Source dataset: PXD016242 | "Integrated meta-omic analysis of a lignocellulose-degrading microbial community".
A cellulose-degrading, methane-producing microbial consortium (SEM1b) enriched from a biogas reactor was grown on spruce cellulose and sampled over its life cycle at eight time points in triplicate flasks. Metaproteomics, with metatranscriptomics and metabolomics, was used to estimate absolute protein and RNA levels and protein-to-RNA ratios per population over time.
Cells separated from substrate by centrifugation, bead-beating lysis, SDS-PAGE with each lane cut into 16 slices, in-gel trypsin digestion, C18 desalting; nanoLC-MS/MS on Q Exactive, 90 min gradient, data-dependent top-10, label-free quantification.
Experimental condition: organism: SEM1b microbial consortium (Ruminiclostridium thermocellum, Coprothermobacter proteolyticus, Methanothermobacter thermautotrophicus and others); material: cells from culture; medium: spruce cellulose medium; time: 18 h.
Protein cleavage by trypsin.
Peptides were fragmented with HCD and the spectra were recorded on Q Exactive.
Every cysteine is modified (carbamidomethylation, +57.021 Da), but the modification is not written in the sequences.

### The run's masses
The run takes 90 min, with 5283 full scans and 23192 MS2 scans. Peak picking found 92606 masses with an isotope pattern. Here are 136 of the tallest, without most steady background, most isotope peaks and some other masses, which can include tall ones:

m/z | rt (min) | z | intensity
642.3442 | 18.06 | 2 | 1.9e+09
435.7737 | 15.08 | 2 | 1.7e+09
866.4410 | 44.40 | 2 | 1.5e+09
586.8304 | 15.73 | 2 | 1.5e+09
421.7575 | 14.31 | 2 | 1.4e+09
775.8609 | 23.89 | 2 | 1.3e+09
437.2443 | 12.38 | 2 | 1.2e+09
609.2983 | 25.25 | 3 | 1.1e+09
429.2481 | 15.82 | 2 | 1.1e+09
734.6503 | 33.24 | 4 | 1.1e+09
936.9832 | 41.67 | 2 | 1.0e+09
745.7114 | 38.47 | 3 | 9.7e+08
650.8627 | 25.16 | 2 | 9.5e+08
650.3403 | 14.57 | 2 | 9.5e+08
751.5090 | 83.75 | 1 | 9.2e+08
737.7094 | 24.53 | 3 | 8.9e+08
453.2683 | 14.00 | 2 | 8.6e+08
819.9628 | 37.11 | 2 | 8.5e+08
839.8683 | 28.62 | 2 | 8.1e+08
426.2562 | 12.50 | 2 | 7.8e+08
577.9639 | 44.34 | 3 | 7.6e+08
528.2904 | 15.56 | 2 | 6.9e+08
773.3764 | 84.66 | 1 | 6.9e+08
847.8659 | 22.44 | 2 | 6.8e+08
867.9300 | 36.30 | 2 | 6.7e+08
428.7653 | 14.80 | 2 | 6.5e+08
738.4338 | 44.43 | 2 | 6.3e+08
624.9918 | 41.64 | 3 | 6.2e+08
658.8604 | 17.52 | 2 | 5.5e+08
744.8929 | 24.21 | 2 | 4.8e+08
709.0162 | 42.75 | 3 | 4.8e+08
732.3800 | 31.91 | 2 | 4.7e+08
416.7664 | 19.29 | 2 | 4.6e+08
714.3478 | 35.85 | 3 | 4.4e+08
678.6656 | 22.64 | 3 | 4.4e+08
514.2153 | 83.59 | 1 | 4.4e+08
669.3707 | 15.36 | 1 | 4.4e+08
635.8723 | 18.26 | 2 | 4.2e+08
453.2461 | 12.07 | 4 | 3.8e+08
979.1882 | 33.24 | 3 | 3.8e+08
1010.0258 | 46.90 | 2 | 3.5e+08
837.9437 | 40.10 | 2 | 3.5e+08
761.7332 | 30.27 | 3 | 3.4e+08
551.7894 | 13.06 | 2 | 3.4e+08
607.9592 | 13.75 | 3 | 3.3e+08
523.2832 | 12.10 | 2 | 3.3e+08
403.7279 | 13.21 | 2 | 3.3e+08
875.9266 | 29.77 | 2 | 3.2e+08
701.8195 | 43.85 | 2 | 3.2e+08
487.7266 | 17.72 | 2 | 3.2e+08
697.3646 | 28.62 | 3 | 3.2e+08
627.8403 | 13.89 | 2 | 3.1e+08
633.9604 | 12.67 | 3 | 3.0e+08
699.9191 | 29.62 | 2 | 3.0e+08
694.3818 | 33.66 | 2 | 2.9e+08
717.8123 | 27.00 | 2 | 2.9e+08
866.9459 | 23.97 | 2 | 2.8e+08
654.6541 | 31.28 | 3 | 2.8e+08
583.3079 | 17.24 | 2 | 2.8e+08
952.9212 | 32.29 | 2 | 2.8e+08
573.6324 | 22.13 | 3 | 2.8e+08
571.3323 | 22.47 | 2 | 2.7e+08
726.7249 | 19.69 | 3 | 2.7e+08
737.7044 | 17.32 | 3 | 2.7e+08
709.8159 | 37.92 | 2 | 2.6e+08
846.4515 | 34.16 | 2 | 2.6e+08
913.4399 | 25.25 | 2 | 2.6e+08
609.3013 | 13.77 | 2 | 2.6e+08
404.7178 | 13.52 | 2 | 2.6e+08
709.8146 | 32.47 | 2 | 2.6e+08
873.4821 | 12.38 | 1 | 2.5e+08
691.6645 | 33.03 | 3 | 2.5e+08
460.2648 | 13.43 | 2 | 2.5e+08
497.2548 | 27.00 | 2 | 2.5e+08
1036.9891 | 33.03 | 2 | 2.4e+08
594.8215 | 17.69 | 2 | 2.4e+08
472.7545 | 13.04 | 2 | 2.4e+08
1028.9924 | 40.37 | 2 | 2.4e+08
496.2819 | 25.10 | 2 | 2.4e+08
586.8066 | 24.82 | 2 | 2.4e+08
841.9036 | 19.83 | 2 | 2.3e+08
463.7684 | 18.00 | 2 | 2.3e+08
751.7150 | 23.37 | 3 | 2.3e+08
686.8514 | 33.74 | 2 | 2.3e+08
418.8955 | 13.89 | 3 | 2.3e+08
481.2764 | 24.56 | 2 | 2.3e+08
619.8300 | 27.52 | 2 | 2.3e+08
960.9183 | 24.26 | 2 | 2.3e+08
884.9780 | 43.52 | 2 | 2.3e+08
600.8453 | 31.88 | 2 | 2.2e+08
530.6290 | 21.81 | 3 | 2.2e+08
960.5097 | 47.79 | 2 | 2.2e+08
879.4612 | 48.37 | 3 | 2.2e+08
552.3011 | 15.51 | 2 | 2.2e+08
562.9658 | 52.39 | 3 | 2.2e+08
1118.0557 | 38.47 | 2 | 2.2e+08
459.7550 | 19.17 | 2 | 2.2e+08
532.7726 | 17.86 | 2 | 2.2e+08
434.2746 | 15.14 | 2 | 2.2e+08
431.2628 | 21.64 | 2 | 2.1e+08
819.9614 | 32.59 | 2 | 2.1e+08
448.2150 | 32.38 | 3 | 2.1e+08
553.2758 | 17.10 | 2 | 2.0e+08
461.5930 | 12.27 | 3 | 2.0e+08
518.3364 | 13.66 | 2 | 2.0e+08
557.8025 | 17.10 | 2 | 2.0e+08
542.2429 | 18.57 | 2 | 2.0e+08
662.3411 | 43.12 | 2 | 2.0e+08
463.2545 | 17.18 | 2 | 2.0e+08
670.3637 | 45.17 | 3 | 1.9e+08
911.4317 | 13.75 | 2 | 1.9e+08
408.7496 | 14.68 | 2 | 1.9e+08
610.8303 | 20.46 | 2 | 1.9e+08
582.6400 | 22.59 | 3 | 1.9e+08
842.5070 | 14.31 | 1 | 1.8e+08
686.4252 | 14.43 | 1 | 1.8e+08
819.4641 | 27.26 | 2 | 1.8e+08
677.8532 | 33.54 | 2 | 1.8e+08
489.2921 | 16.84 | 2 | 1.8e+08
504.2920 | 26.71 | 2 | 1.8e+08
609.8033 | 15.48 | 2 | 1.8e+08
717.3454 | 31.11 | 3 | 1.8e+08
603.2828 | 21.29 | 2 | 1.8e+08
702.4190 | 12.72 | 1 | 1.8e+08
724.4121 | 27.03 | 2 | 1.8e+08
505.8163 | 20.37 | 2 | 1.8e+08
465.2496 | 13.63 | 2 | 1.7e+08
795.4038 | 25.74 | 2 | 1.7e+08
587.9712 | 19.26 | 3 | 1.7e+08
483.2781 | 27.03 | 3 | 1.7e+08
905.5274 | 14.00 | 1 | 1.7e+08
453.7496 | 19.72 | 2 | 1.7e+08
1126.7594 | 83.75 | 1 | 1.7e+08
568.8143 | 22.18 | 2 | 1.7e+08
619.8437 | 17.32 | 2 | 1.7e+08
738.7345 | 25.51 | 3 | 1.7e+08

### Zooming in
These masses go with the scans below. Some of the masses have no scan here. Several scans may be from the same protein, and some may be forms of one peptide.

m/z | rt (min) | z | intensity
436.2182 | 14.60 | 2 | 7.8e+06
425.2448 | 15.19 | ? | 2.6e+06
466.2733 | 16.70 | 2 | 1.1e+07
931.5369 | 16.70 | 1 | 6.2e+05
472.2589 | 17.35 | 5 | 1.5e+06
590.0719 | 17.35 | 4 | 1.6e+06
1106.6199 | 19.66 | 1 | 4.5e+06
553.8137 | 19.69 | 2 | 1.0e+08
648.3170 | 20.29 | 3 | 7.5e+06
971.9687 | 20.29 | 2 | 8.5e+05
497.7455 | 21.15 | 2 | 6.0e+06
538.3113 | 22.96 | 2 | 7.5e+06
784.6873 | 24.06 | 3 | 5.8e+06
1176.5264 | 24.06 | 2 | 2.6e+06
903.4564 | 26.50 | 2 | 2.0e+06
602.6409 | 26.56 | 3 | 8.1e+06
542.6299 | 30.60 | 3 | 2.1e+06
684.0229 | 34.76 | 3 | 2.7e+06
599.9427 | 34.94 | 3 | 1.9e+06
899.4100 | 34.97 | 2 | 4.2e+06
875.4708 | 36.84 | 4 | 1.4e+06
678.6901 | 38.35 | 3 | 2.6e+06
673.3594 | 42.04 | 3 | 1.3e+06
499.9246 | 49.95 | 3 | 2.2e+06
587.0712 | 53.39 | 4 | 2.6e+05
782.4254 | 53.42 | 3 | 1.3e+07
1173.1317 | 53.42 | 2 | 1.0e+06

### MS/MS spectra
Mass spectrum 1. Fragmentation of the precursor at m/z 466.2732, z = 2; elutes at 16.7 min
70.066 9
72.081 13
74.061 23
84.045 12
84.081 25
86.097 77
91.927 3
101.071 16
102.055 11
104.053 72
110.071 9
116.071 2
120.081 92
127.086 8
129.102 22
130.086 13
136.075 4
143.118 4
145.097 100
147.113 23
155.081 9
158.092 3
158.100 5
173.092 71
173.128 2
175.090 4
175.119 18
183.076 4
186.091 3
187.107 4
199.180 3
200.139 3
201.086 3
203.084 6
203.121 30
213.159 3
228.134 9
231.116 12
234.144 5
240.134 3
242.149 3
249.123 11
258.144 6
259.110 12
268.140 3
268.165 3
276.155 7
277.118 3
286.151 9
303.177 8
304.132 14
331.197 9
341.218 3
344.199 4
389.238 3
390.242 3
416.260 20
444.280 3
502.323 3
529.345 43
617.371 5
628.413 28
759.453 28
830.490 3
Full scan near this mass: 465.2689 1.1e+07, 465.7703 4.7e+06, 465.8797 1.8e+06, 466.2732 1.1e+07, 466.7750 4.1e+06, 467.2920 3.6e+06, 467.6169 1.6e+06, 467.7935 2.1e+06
Proposed peptides:
  TAMVLIQR (99%)
From: Aluminum resistance family protein (Cthe_0794, A3DDK0, Acetivibrio thermocellus)
Peaks accounted for: 175.12 y1, 303.18 y2, 416.26 y3, 529.35 y4, 628.41 y5, 759.45 y6, 830.49 y7, 173.09 b2, 304.13 b3, 158.09 y1-NH3, 286.15 y2-NH3, 155.08 b2-H2O, 74.06 a1, 145.10 a2, 175.09 internal-AM-CO, 203.08 internal-AM, 203.12 internal-MV-CO, 213.16 internal-VL, 231.12 internal-MV, 242.15 internal-IQ, 344.20 internal-MVL, 72.08 Imm-V, 84.05 Imm-Q-NH3, 86.10 Imm-L/I, 101.07 Imm-Q, 104.05 Imm-M

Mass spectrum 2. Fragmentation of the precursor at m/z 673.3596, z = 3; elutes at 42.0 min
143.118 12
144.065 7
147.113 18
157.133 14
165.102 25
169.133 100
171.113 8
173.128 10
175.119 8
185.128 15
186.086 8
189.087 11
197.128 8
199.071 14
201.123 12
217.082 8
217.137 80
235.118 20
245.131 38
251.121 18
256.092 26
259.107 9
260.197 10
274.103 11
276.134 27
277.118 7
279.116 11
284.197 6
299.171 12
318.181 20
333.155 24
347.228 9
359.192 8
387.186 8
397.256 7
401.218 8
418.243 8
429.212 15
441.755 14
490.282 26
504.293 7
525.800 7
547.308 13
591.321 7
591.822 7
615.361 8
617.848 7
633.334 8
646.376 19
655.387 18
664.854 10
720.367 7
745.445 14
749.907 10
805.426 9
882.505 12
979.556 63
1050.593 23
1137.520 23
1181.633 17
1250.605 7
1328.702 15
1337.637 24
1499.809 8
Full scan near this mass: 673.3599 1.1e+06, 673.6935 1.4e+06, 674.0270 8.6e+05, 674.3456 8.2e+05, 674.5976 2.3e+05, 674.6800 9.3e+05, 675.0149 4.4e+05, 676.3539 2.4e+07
Proposed peptides:
  LMFQGLFMAPHVVAESLK (99%)
From: Aluminum resistance family protein (Cthe_0794, A3DDK0, Acetivibrio thermocellus)
Peaks accounted for: 147.11 y1, 260.20 y2, 347.23 y3, 547.31 y5, 646.38 y6, 745.45 y7, 882.51 y8, 441.76 y8++, 979.56 y9, 490.28 y9++, 1050.59 y10, 525.80 y10++, 1181.63 y11, 591.32 y11++, 1328.70 y12, 664.85 y12++, 749.91 y14++, 245.13 b2, 805.43 y15-NH3++, 217.14 a2, 299.17 internal-QGL, 318.18 internal-GLF, 333.16 internal-FQG, 387.19 internal-VAES, 504.29 internal-PHVVA, 633.33 internal-PHVVAE, 591.82 y11++ isotope

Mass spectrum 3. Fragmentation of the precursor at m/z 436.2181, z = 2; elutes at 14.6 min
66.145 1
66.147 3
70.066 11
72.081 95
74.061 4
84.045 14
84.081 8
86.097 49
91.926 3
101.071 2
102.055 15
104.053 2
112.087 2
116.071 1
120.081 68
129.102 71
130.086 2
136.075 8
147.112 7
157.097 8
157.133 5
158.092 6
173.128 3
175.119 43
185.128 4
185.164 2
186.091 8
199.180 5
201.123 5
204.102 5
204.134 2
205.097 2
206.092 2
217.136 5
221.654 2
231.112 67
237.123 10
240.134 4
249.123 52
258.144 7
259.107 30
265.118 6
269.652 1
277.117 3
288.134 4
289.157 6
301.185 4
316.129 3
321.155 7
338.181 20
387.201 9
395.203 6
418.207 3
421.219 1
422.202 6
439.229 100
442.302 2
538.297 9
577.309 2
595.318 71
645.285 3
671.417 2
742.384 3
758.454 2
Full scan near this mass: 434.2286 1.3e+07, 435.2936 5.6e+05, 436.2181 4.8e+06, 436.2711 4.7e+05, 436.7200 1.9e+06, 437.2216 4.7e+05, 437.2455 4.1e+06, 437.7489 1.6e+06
Proposed peptides:
  EFGVTYR (99%)
From: Aluminum resistance family protein (Cthe_0794, A3DDK0, Acetivibrio thermocellus)
Peaks accounted for: 175.12 y1, 338.18 y2, 439.23 y3, 538.30 y4, 269.65 y4++, 595.32 y5, 742.38 y6, 277.12 b2, 158.09 y1-NH3, 321.16 y2-NH3, 421.22 y3-H2O, 422.20 y3-NH3, 577.31 y5-H2O, 289.16 y5-H2O++, 259.11 b2-H2O, 316.13 b3-H2O, 102.06 a1, 249.12 a2, 129.10 internal-GV-CO, 157.10 internal-GV, 173.13 internal-VT-CO, 201.12 internal-VT, 205.10 internal-FG, 237.12 internal-TY-CO, 240.13 internal-GVT-H2O, 258.14 internal-GVT, 265.12 internal-TY, 72.08 Imm-V, 74.06 Imm-T, 84.05 Imm-E-H2O, 112.09 Imm-R-NH3, 120.08 Imm-F, 136.08 Imm-Y

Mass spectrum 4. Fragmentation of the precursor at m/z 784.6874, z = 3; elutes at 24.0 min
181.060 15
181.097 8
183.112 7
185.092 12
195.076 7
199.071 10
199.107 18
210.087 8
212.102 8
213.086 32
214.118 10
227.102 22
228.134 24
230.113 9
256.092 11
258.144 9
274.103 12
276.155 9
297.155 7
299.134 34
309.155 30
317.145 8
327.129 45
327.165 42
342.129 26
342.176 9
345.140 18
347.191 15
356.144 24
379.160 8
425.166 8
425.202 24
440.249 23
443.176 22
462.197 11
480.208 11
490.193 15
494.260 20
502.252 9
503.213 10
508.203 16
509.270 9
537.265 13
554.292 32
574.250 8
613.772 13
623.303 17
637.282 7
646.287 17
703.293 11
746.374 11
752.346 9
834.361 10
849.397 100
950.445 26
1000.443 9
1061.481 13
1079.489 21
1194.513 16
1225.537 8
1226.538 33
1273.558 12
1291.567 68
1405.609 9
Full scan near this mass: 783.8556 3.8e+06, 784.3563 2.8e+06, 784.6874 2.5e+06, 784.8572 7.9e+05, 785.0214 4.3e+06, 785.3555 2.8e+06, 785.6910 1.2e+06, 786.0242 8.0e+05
Proposed peptides:
  ESGAYPTQLNPDETPEEFAEK (99%)
From: Radical SAM domain protein (TEPIRE1_2674, F4LTY7, Tepidanaerobacter acetatoxydans)
Peaks accounted for: 276.16 y2, 347.19 y3, 494.26 y4, 623.30 y5, 752.35 y6, 849.40 y7, 425.20 y7++, 950.45 y8, 1079.49 y9, 1194.51 y10, 1291.57 y11, 646.29 y11++, 1405.61 y12, 274.10 b3, 345.14 b4, 508.20 b5, 834.36 b8, 1061.48 b10, 1273.56 b12, 258.14 y2-H2O, 637.28 y11-H2O++, 199.07 b2-H2O, 256.09 b3-H2O, 327.13 b4-H2O, 490.19 b5-H2O, 317.15 a4, 480.21 a5, 181.10 internal-PT-H2O, 185.09 internal-PD-CO, 199.11 internal-PT, 212.10 internal-NP, 213.09 internal-PD, 227.10 internal-PE, 228.13 internal-LN, 230.11 internal-TQ, 309.16 internal-PTQ-H2O, 327.17 internal-PTQ, 342.13 internal-PDE, 356.14 internal-PEE, 379.16 internal-SGAY, 440.25 internal-PTQL, 443.18 internal-PDET, 503.21 internal-PEEF, 554.29 internal-PTQLN, 574.25 internal-PEEFA, 703.29 internal-PEEFAE

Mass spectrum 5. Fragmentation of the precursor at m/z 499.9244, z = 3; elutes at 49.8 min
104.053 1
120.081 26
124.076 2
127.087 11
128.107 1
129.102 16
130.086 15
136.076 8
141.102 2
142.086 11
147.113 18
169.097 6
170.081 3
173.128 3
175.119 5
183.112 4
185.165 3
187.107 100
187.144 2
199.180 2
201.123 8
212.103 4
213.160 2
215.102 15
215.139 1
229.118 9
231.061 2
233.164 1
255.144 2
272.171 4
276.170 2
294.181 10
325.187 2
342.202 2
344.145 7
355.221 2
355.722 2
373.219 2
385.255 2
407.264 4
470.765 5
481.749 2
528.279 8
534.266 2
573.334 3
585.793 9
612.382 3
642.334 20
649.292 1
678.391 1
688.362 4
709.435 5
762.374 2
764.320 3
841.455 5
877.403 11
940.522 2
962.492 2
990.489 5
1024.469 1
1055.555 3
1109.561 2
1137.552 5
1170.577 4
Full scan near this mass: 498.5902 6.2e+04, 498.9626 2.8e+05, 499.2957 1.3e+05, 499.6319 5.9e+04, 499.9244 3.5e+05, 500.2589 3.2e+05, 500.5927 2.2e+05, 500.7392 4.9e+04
Proposed peptides:
  DVLDDVYRDIFK (99%)
From: Aluminum resistance family protein (Cthe_0794, A3DDK0, Acetivibrio thermocellus)
Peaks accounted for: 147.11 y1, 294.18 y2, 407.26 y3, 678.39 y5, 841.46 y6, 940.52 y7, 470.77 y7++, 1055.56 y8, 528.28 y8++, 1170.58 y9, 585.79 y9++, 642.33 y10++, 215.10 b2, 129.10 y1-H2O, 130.09 y1-NH3, 276.17 y2-H2O, 187.11 a2, 185.17 internal-VL-CO, 201.12 internal-LD-CO, 213.16 internal-VL, 229.12 internal-LD, 231.06 internal-DD, 344.15 internal-LDD, 534.27 internal-DVYR, 120.08 Imm-F, 136.08 Imm-Y

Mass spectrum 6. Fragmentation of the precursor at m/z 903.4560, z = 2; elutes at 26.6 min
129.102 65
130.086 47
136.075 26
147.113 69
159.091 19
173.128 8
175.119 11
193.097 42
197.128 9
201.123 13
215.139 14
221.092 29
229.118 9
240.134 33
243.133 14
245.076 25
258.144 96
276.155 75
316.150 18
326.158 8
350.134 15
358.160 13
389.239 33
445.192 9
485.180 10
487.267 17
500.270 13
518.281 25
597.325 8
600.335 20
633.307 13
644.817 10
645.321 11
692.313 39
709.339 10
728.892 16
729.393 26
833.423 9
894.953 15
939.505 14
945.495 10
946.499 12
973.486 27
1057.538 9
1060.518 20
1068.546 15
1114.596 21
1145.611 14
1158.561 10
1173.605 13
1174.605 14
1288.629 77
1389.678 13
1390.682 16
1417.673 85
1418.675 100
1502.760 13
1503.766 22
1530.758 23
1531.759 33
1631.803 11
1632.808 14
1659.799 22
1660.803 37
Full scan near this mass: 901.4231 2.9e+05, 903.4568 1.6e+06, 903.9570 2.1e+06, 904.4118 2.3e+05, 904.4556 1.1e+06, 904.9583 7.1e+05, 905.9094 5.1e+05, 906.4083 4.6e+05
Proposed peptides:
  GYEWRPALSIDEIEK (99%)
From: Aluminum resistance family protein (Cthe_0794, A3DDK0, Acetivibrio thermocellus)
Peaks accounted for: 147.11 y1, 276.16 y2, 389.24 y3, 518.28 y4, 633.31 y5, 833.42 y7, 946.50 y8, 1114.60 y10, 728.89 y12++, 221.09 b2, 350.13 b3, 692.31 b5, 973.49 b8, 1060.52 b9, 1173.61 b10, 1288.63 b11, 644.82 b11++, 1417.67 b12, 709.34 b12++, 1530.76 b13, 1659.80 b14, 129.10 y1-H2O, 130.09 y1-NH3, 258.14 y2-H2O, 500.27 y4-H2O, 193.10 a2, 945.50 a8, 1145.61 a10, 1389.68 a12, 1502.76 a13, 1631.80 a14, 173.13 internal-LS-CO, 201.12 internal-LS, 215.14 internal-EI-CO, 229.12 internal-ID, 243.13 internal-EI, 245.08 internal-DE, 316.15 internal-SID, 358.16 internal-IDE, 445.19 internal-SIDE, 597.33 internal-PALSID, 136.08 Imm-Y, 159.09 Imm-W, 645.32 b11++ isotope, 729.39 y12++ isotope, 1174.61 b10 isotope, 1390.68 a12 isotope, 1418.68 b12 isotope, 1503.77 a13 isotope, 1531.76 b13 isotope, 1632.81 a14 isotope, 1660.80 b14 isotope

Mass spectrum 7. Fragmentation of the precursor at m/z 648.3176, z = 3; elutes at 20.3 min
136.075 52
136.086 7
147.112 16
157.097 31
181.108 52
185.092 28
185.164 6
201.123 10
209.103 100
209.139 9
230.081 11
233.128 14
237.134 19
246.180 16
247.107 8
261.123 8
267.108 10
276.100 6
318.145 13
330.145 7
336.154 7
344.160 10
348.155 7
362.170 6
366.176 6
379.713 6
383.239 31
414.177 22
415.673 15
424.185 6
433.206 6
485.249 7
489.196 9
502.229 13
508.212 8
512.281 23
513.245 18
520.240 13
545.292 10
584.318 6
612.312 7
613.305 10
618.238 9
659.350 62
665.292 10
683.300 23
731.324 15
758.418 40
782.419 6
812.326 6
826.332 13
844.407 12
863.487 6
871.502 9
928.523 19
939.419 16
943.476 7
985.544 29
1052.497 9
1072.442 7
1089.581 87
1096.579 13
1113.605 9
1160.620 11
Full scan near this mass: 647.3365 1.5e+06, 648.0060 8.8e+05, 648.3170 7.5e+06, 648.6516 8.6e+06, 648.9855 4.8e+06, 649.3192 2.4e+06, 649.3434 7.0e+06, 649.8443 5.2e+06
Proposed peptides:
  SPYTAYM(+15.99)QGGLVFEHVK (98%)
From: Aluminum resistance family protein (Cthe_0794, A3DDK0, Acetivibrio thermocellus)
Peaks accounted for: 147.11 y1, 246.18 y2, 383.24 y3, 512.28 y4, 659.35 y5, 758.42 y6, 379.71 y6++, 871.50 y7, 928.52 y8, 985.54 y9, 1113.61 y10, 185.09 b2, 348.16 b3, 520.24 b5, 683.30 b6, 1072.44 b10, 1096.58 y10-NH3, 330.15 b3-H2O, 502.23 b5-H2O, 665.29 b6-H2O, 812.33 b7-H2O, 157.10 a2, 209.14 internal-HV-CO, 233.13 internal-PY-CO, 237.13 internal-HV, 261.12 internal-PY, 267.11 internal-EH, 276.10 internal-M(+15.99)Q, 318.15 internal-YTA-H2O, 336.15 internal-YTA, 344.16 internal-PYT-H2O, 362.17 internal-PYT, 366.18 internal-EHV, 414.18 internal-FEH, 433.21 internal-PYTA, 513.25 internal-VFEH, 136.08 Imm-Y

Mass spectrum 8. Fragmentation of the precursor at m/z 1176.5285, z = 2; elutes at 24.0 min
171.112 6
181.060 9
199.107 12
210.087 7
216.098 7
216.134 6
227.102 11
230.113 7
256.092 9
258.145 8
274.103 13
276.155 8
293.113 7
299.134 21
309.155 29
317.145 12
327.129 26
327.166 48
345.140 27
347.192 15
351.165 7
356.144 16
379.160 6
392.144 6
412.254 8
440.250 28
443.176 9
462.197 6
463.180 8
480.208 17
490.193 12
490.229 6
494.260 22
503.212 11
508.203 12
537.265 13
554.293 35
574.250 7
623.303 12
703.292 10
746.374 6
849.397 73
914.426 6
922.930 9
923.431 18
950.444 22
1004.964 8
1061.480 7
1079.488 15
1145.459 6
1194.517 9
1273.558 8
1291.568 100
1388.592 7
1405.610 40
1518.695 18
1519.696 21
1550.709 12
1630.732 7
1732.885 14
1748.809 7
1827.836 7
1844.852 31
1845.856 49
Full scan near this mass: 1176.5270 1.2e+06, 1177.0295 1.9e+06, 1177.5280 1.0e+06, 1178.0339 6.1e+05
The same neutral mass as scan 4, at another charge and at about the same time. Recurring here: that scan's y4, y5, y7, y8, y9, y10, y11 and y12.
Proposed peptides:
  ESGAYPTQLNPDETPEEFAEK (99%)
From: Radical SAM domain protein (TEPIRE1_2674, F4LTY7, Tepidanaerobacter acetatoxydans)
Peaks accounted for: 276.16 y2, 347.19 y3, 494.26 y4, 623.30 y5, 849.40 y7, 950.44 y8, 1079.49 y9, 1194.52 y10, 1291.57 y11, 1405.61 y12, 1518.70 y13, 1844.85 y16, 922.93 y16++, 274.10 b3, 345.14 b4, 508.20 b5, 1061.48 b10, 1273.56 b12, 258.15 y2-H2O, 1388.59 y12-NH3, 1827.84 y16-NH3, 256.09 b3-H2O, 327.13 b4-H2O, 490.19 b5-H2O, 317.15 a4, 480.21 a5, 171.11 internal-PT-CO, 199.11 internal-PT, 216.10 internal-SGA, 227.10 internal-PE, 230.11 internal-TQ, 309.16 internal-PTQ-H2O, 327.17 internal-PTQ, 356.14 internal-PEE, 379.16 internal-SGAY, 440.25 internal-PTQL, 443.18 internal-PDET, 490.23 internal-YPTQ, 503.21 internal-PEEF, 554.29 internal-PTQLN, 574.25 internal-PEEFA, 703.29 internal-PEEFAE, 923.43 y16++ isotope, 1519.70 y13 isotope, 1845.86 y16 isotope

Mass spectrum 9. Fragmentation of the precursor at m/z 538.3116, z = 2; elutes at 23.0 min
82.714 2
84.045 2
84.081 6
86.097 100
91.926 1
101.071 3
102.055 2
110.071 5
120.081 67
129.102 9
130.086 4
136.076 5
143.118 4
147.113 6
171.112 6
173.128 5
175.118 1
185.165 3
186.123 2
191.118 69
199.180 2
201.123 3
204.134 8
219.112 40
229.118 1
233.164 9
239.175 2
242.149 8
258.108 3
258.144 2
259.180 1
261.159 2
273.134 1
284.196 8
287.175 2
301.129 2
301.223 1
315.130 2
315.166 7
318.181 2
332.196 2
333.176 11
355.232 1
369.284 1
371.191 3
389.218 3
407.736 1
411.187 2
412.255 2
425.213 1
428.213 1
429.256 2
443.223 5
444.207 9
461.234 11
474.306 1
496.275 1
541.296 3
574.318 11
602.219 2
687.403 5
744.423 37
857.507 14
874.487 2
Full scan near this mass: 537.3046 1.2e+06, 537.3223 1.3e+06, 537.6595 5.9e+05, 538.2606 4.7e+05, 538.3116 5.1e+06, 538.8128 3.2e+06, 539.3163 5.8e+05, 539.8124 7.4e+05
Proposed peptides:
  AFIGLIQEGK (99%)
From: Glutamate synthase (NADPH), homotetrameric (gltA, B5Y9V0, Coprothermobacter proteolyticus)
Peaks accounted for: 147.11 y1, 204.13 y2, 333.18 y3, 461.23 y4, 574.32 y5, 687.40 y6, 744.42 y7, 857.51 y8, 429.26 y8++, 219.11 b2, 332.20 b3, 389.22 b4, 129.10 y1-H2O, 130.09 y1-NH3, 186.12 y2-H2O, 315.17 y3-H2O, 443.22 y4-H2O, 444.21 y4-NH3, 191.12 a2, 143.12 internal-IG-CO, 171.11 internal-IG, 233.16 internal-FI-CO, 242.15 internal-IQ, 258.11 internal-QE, 261.16 internal-FI, 284.20 internal-IGL, 315.13 internal-QEG, 318.18 internal-FIG, 355.23 internal-LIQ, 371.19 internal-IQE, 412.26 internal-GLIQ, 428.21 internal-IQEG, 84.05 Imm-E-H2O, 84.08 Imm-K-NH3, 86.10 Imm-L/I, 101.07 Imm-Q, 102.06 Imm-E, 120.08 Imm-F

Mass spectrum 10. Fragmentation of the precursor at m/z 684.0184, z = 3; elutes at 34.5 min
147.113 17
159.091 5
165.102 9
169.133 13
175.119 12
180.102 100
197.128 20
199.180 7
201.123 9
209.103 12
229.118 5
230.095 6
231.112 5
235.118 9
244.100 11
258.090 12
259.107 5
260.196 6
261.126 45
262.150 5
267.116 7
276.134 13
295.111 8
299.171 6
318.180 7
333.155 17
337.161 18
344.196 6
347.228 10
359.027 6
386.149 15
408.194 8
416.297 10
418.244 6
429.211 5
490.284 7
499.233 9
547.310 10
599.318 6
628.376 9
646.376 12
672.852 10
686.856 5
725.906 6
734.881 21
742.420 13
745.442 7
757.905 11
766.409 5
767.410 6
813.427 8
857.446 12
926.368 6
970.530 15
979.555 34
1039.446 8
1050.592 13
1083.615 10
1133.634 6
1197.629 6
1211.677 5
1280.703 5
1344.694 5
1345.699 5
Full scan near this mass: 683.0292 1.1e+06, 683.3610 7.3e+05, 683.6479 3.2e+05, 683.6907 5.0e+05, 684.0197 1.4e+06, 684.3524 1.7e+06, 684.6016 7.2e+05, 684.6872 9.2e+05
Relative to scan 2, the neutral mass is about 31.98 Da heavier. The peaks in common include scan 2's y2, y3, y5, y6, y7, y9, y9++ and y10.
Proposed peptides:
  LM(+15.99)FQGLFM(+15.99)APHVVAESLK (99%)
From: Aluminum resistance family protein (Cthe_0794, A3DDK0, Acetivibrio thermocellus)
Peaks accounted for: 147.11 y1, 260.20 y2, 347.23 y3, 547.31 y5, 646.38 y6, 745.44 y7, 979.56 y9, 490.28 y9++, 1050.59 y10, 1197.63 y11, 599.32 y11++, 1344.69 y12, 672.85 y12++, 757.91 y14++, 261.13 b2, 408.19 b3, 1133.63 y11-CH4SO, 1280.70 y12-CH4SO, 725.91 y14-CH4SO++, 813.43 y15-NH3++, 197.13 b2-CH4SO, 344.20 b3-CH4SO, 299.17 internal-QGL, 318.18 internal-GLF, 333.16 internal-FQG, 1345.70 y12 isotope

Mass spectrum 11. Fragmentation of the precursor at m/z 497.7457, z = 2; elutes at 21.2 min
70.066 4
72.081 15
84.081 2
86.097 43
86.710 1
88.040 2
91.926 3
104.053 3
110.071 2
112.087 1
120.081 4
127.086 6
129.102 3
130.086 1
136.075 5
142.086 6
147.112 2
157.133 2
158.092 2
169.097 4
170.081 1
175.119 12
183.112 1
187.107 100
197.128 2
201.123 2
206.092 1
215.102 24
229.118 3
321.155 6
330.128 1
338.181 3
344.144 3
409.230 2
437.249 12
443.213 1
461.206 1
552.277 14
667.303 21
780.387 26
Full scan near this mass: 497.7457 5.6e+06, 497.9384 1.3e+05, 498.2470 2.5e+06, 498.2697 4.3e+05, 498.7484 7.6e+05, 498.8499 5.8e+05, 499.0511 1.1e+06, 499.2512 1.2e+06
Compared with scan 5, the neutral mass is about 503.27 Da lighter. The peaks in common include scan 5's b2. Moved by the same mass: that scan's y5 to 175.12 (y1 here), y6 to 338.18 (y2 here), y7 to 437.25 (y3 here), y8 to 552.28 (y4 here), y9 to 667.30 (y5 here).
Proposed peptides:
  DVLDDVYR (99%)
From: Aluminum resistance family protein (Cthe_0794, A3DDK0, Acetivibrio thermocellus)
Peaks accounted for: 175.12 y1, 338.18 y2, 437.25 y3, 552.28 y4, 667.30 y5, 780.39 y6, 215.10 b2, 443.21 b4, 158.09 y1-NH3, 321.16 y2-NH3, 88.04 a1, 187.11 a2, 201.12 internal-LD-CO, 229.12 internal-LD, 330.13 internal-DDV, 344.14 internal-LDD, 72.08 Imm-V, 86.10 Imm-L/I, 112.09 Imm-R-NH3, 136.08 Imm-Y

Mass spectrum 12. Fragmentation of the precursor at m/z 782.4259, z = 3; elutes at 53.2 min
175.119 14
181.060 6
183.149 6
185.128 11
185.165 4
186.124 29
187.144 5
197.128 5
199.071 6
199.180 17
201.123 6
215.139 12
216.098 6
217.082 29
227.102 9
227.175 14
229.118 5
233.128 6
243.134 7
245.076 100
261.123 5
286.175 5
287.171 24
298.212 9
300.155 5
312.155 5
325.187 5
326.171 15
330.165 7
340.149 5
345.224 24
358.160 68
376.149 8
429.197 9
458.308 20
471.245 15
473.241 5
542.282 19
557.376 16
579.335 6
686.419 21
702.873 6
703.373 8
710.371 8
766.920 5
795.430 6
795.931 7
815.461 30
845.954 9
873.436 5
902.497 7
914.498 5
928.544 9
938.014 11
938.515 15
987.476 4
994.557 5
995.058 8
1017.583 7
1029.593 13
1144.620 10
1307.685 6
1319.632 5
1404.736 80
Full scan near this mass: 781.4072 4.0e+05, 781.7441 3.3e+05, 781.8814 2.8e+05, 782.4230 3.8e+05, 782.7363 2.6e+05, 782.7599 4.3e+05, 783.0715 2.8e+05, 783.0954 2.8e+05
Proposed peptides:
  DELLAITGKPYDTLEEVIGLR (99%)
From: Aluminum resistance family protein (Cthe_0794, A3DDK0, Acetivibrio thermocellus)
Peaks accounted for: 175.12 y1, 345.22 y3, 458.31 y4, 557.38 y5, 686.42 y6, 815.46 y7, 928.54 y8, 1029.59 y9, 1144.62 y10, 1307.69 y11, 1404.74 y12, 702.87 y12++, 766.92 y13++, 795.43 y14++, 845.95 y15++, 902.50 y16++, 938.01 y17++, 994.56 y18++, 245.08 b2, 358.16 b3, 471.25 b4, 542.28 b5, 340.15 b3-H2O, 217.08 a2, 330.17 a3, 185.13 internal-LA, 186.12 internal-GK, 187.14 internal-IT-CO, 197.13 internal-IT-H2O, 201.12 internal-EV-CO, 215.14 internal-IT, 229.12 internal-EV, 233.13 internal-PY-CO, 243.13 internal-EL, 261.12 internal-PY, 286.18 internal-AIT, 287.17 internal-TGK, 298.21 internal-LLA, 376.15 internal-PYD, 703.37 y12++ isotope, 795.93 y14++ isotope, 938.52 y17++ isotope, 995.06 y18++ isotope
Looks chimeric with: LISQPIDFIAFNNYSSEFIK/3 at m/z 782.74, with 227.18 b2, 710.37 y6, 873.44 y7, 914.50 b8, 987.48 y8, 1319.63 y11

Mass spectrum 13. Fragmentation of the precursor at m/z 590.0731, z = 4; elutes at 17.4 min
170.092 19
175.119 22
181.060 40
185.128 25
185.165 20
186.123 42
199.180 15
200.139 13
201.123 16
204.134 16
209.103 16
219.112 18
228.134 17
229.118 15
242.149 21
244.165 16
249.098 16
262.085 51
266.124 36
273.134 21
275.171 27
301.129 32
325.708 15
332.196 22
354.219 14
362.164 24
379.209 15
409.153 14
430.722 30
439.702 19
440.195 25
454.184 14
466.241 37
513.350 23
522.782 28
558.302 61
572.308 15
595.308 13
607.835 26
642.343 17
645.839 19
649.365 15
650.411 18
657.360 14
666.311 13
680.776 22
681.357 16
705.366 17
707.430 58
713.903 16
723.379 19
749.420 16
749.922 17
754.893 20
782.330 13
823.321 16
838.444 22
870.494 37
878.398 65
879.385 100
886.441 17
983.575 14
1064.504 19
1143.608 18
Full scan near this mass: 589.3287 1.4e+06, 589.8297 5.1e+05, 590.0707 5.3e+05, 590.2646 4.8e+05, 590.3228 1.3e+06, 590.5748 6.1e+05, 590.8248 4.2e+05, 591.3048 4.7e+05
Proposed peptides:
  HQIVSGTHALAVCLYGHLRPK (99%)
From: Aluminum resistance family protein (Cthe_0794, A3DDK0, Acetivibrio thermocellus)
Peaks accounted for: 244.17 y2, 513.35 y4, 650.41 y5, 325.71 y5++, 707.43 y6, 354.22 y6++, 870.49 y7, 983.58 y8, 1143.61 y9, 572.31 y9++, 657.36 y11++, 713.90 y12++, 749.42 y13++, 266.12 b2, 379.21 b3, 723.38 b7, 430.72 b8++, 466.24 b9++, 522.78 b10++, 558.30 b11++, 607.84 b12++, 249.10 b2-NH3, 749.92 y13++ isotope

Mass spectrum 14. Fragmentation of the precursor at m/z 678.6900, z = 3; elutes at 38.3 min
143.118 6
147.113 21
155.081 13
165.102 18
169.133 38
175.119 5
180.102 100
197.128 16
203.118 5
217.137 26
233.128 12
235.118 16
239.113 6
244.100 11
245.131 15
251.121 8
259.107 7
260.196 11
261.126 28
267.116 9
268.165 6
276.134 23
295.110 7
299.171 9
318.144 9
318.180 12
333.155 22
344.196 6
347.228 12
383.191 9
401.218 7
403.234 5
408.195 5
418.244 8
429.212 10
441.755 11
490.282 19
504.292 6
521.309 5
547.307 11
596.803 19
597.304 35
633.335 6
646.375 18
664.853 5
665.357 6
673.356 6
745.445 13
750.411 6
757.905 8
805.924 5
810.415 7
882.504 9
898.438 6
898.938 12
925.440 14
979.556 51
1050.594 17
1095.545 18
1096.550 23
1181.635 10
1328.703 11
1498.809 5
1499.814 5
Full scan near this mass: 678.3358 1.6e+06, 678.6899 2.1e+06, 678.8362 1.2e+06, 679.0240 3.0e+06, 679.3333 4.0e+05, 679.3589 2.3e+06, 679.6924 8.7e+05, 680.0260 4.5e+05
Relative to scan 10, the neutral mass is about 15.99 Da lighter. Shared peaks include that scan's y2, y3, y5, y6, y7, y9, y9++ and y10. Moved by the same mass, divided by the ion's charge: scan 10's y11 to 1181.64, y12 to 1328.70, y12++ to 664.85.
Proposed peptides:
  LM(+15.99)FQGLFMAPHVVAESLK (99%)
From: Aluminum resistance family protein (Cthe_0794, A3DDK0, Acetivibrio thermocellus)
Peaks accounted for: 147.11 y1, 260.20 y2, 347.23 y3, 547.31 y5, 646.38 y6, 745.45 y7, 882.50 y8, 441.76 y8++, 979.56 y9, 490.28 y9++, 1050.59 y10, 1181.64 y11, 1328.70 y12, 664.85 y12++, 1498.81 y14, 261.13 b2, 408.20 b3, 197.13 b2-CH4SO, 344.20 b3-CH4SO, 299.17 internal-QGL, 318.18 internal-GLF, 333.16 internal-FQG, 504.29 internal-PHVVA, 633.34 internal-PHVVAE, 665.36 y12++ isotope, 1499.81 y14 isotope

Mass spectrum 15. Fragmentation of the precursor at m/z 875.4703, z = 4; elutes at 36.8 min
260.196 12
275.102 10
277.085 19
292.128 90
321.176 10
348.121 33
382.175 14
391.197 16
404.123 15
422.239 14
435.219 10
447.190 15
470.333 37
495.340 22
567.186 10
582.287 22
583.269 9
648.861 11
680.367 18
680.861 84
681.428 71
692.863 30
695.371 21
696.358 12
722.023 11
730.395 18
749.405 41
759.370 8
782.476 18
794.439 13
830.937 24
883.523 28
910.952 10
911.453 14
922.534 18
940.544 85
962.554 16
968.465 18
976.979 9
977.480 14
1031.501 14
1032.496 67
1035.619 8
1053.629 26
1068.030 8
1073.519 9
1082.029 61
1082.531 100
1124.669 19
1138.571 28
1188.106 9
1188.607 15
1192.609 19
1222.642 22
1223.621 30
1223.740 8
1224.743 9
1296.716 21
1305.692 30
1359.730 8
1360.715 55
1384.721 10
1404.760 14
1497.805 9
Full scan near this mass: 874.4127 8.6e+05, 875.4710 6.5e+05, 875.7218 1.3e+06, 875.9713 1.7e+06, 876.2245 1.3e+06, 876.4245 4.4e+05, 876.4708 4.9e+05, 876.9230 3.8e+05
Proposed peptides:
  RKPIPIEGSNYEIYCDQVIVAIGTTPNPILK (99%)
From: Glutamate synthase (NADPH), homotetrameric (gltA, B5Y9V0, Coprothermobacter proteolyticus)
Peaks accounted for: 260.20 y2, 470.33 y4, 681.43 y6, 782.48 y7, 883.52 y8, 940.54 y9, 1053.63 y10, 1124.67 y11, 1223.74 y12, 495.34 b4, 1384.72 b12, 692.86 b12++, 1497.81 b13, 749.41 b13++, 830.94 b14++, 910.95 b15++, 968.47 b16++, 1032.50 b17++, 1082.03 b18++, 1138.57 b19++, 1188.11 b20++, 1223.62 b21++, 922.53 y9-H2O, 1035.62 y10-H2O, 1073.52 b18-NH3++, 404.12 internal-CDQ, 422.24 internal-PNPI, 567.19 internal-YCDQ, 911.45 b15++ isotope, 1082.53 b18++ isotope, 1188.61 b20++ isotope, 1224.74 y12 isotope
Looks chimeric with: YAFM(+15.99)GGSNLVIFNSSK/2 at m/z 875.92, with 321.18 y3, 382.18 b3, 435.22 y4, 582.29 y5, 695.37 y6, 794.44 y7, 1222.64 y12

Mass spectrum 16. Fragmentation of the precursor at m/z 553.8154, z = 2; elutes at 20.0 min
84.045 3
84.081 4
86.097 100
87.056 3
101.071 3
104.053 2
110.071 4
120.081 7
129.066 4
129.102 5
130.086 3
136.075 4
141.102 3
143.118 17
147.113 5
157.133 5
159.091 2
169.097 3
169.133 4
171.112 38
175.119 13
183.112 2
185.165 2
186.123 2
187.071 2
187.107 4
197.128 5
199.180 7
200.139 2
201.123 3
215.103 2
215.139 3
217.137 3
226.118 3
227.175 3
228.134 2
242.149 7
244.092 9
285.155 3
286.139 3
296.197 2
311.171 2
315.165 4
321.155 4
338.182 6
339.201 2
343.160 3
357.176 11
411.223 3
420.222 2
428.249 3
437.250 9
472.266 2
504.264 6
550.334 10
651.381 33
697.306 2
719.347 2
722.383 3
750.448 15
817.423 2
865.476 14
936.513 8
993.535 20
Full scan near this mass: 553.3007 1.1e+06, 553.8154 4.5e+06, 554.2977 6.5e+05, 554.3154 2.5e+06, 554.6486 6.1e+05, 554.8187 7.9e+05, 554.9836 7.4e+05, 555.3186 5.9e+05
Proposed peptides:
  LGAN(+0.98)VTIVYR (99%)
From: Glutamate synthase (NADPH), homotetrameric (gltA, B5Y9V0, Coprothermobacter proteolyticus)
Peaks accounted for: 175.12 y1, 338.18 y2, 437.25 y3, 550.33 y4, 651.38 y5, 750.45 y6, 865.48 y7, 936.51 y8, 993.54 y9, 171.11 b2, 242.15 b3, 357.18 b4, 321.16 y2-NH3, 420.22 y3-NH3, 143.12 a2, 101.07 internal-GA-CO, 129.07 internal-GA, 183.11 internal-VT-H2O, 187.07 internal-AN(+0.98), 187.11 internal-N(+0.98)V-CO, 197.13 internal-TI-H2O, 201.12 internal-VT, 215.10 internal-N(+0.98)V, 215.14 internal-TI, 244.09 internal-GAN(+0.98), 286.14 internal-AN(+0.98)V, 343.16 internal-GAN(+0.98)V, 86.10 Imm-L/I, 136.08 Imm-Y

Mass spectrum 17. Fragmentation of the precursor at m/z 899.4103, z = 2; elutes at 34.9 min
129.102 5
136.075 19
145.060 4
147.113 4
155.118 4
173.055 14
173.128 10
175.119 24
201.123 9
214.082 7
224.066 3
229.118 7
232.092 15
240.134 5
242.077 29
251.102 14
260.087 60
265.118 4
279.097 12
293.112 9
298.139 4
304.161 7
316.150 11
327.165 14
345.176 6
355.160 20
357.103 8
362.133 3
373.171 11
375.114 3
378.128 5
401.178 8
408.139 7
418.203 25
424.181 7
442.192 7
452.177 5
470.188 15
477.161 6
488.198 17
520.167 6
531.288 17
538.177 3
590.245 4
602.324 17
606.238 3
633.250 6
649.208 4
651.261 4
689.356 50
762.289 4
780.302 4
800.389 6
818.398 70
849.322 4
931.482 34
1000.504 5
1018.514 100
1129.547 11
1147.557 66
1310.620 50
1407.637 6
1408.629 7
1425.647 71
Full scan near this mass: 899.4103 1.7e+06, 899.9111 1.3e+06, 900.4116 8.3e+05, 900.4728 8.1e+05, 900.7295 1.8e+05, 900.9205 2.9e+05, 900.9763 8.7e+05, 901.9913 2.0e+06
Proposed peptides:
  DGSIDYESIESAINER (99%)
From: Aluminum resistance family protein (Cthe_0794, A3DDK0, Acetivibrio thermocellus)
Peaks accounted for: 175.12 y1, 304.16 y2, 418.20 y3, 531.29 y4, 602.32 y5, 689.36 y6, 818.40 y7, 931.48 y8, 1018.51 y9, 1147.56 y10, 1310.62 y11, 1425.65 y12, 173.06 b2, 260.09 b3, 373.17 b4, 488.20 b5, 651.26 b6, 780.30 b7, 401.18 y3-NH3, 800.39 y7-H2O, 1000.50 y9-H2O, 1129.55 y10-H2O, 1407.64 y12-H2O, 1408.63 y12-NH3, 242.08 b3-H2O, 355.16 b4-H2O, 470.19 b5-H2O, 633.25 b6-H2O, 762.29 b7-H2O, 849.32 b8-H2O, 145.06 a2, 232.09 a3, 345.18 a4, 173.13 internal-SI-CO, 201.12 internal-SI, 229.12 internal-ID, 251.10 internal-DY-CO, 265.12 internal-YE-CO, 279.10 internal-DY, 293.11 internal-YE, 298.14 internal-SID-H2O, 316.15 internal-SID, 408.14 internal-DYE, 136.08 Imm-Y

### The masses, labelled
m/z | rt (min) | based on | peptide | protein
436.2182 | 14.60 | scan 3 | EFGVTYR | Aluminum resistance family protein (A3DDK0)
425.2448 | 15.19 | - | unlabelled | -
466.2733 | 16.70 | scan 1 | TAMVLIQR | Aluminum resistance family protein (A3DDK0)
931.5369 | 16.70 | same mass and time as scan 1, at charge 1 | TAMVLIQR | Aluminum resistance family protein (A3DDK0)
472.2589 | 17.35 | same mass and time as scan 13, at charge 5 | HQIVSGTHALAVCLYGHLRPK | Aluminum resistance family protein (A3DDK0)
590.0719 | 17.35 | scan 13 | HQIVSGTHALAVCLYGHLRPK | Aluminum resistance family protein (A3DDK0)
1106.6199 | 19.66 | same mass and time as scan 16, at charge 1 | LGAN(+0.98)VTIVYR | gltA
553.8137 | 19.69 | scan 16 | LGAN(+0.98)VTIVYR | gltA
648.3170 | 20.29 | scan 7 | SPYTAYM(+15.99)QGGLVFEHVK | Aluminum resistance family protein (A3DDK0)
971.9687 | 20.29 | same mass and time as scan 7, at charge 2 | SPYTAYM(+15.99)QGGLVFEHVK | Aluminum resistance family protein (A3DDK0)
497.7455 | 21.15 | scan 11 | DVLDDVYR | Aluminum resistance family protein (A3DDK0)
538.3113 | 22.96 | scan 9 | AFIGLIQEGK | gltA
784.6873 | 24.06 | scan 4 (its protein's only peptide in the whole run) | ESGAYPTQLNPDETPEEFAEK | Radical SAM domain protein (F4LTY7) (rests on one peptide)
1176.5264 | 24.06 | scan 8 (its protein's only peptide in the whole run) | ESGAYPTQLNPDETPEEFAEK | Radical SAM domain protein (F4LTY7) (rests on one peptide)
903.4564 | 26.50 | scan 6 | GYEWRPALSIDEIEK | Aluminum resistance family protein (A3DDK0)
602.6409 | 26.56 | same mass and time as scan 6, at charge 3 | GYEWRPALSIDEIEK | Aluminum resistance family protein (A3DDK0)
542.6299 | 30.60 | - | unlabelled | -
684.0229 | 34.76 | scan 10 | LM(+15.99)FQGLFM(+15.99)APHVVAESLK | Aluminum resistance family protein (A3DDK0)
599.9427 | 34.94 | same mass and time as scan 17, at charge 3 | DGSIDYESIESAINER | Aluminum resistance family protein (A3DDK0)
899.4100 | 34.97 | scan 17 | DGSIDYESIESAINER | Aluminum resistance family protein (A3DDK0)
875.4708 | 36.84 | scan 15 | RKPIPIEGSNYEIYCDQVIVAIGTTPNPILK | gltA
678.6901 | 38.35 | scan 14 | LM(+15.99)FQGLFMAPHVVAESLK | Aluminum resistance family protein (A3DDK0)
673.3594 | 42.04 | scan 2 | LMFQGLFMAPHVVAESLK | Aluminum resistance family protein (A3DDK0)
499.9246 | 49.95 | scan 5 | DVLDDVYRDIFK | Aluminum resistance family protein (A3DDK0)
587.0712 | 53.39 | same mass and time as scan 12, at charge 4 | DELLAITGKPYDTLEEVIGLR | Aluminum resistance family protein (A3DDK0)
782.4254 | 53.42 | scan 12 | DELLAITGKPYDTLEEVIGLR | Aluminum resistance family protein (A3DDK0)
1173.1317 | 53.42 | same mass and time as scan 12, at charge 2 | DELLAITGKPYDTLEEVIGLR | Aluminum resistance family protein (A3DDK0)

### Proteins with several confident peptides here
- Scans 1, 2, 3, 5, 6, 7, 10, 11, 12, 13, 14 and 17: 10 peptides of Aluminum resistance family protein (Cthe_0794, A3DDK0, Acetivibrio thermocellus). These scans cover residues 76-87, 95-136, 145-151, 158-181, 184-198, 286-303 and 396-412 of its 430 residues.
- Scans 9, 15 and 16: 3 peptides of Glutamate synthase (NADPH), homotetrameric (gltA, B5Y9V0, Coprothermobacter proteolyticus). These scans cover residues 60-69, 298-307 and 365-395 of its 456 residues.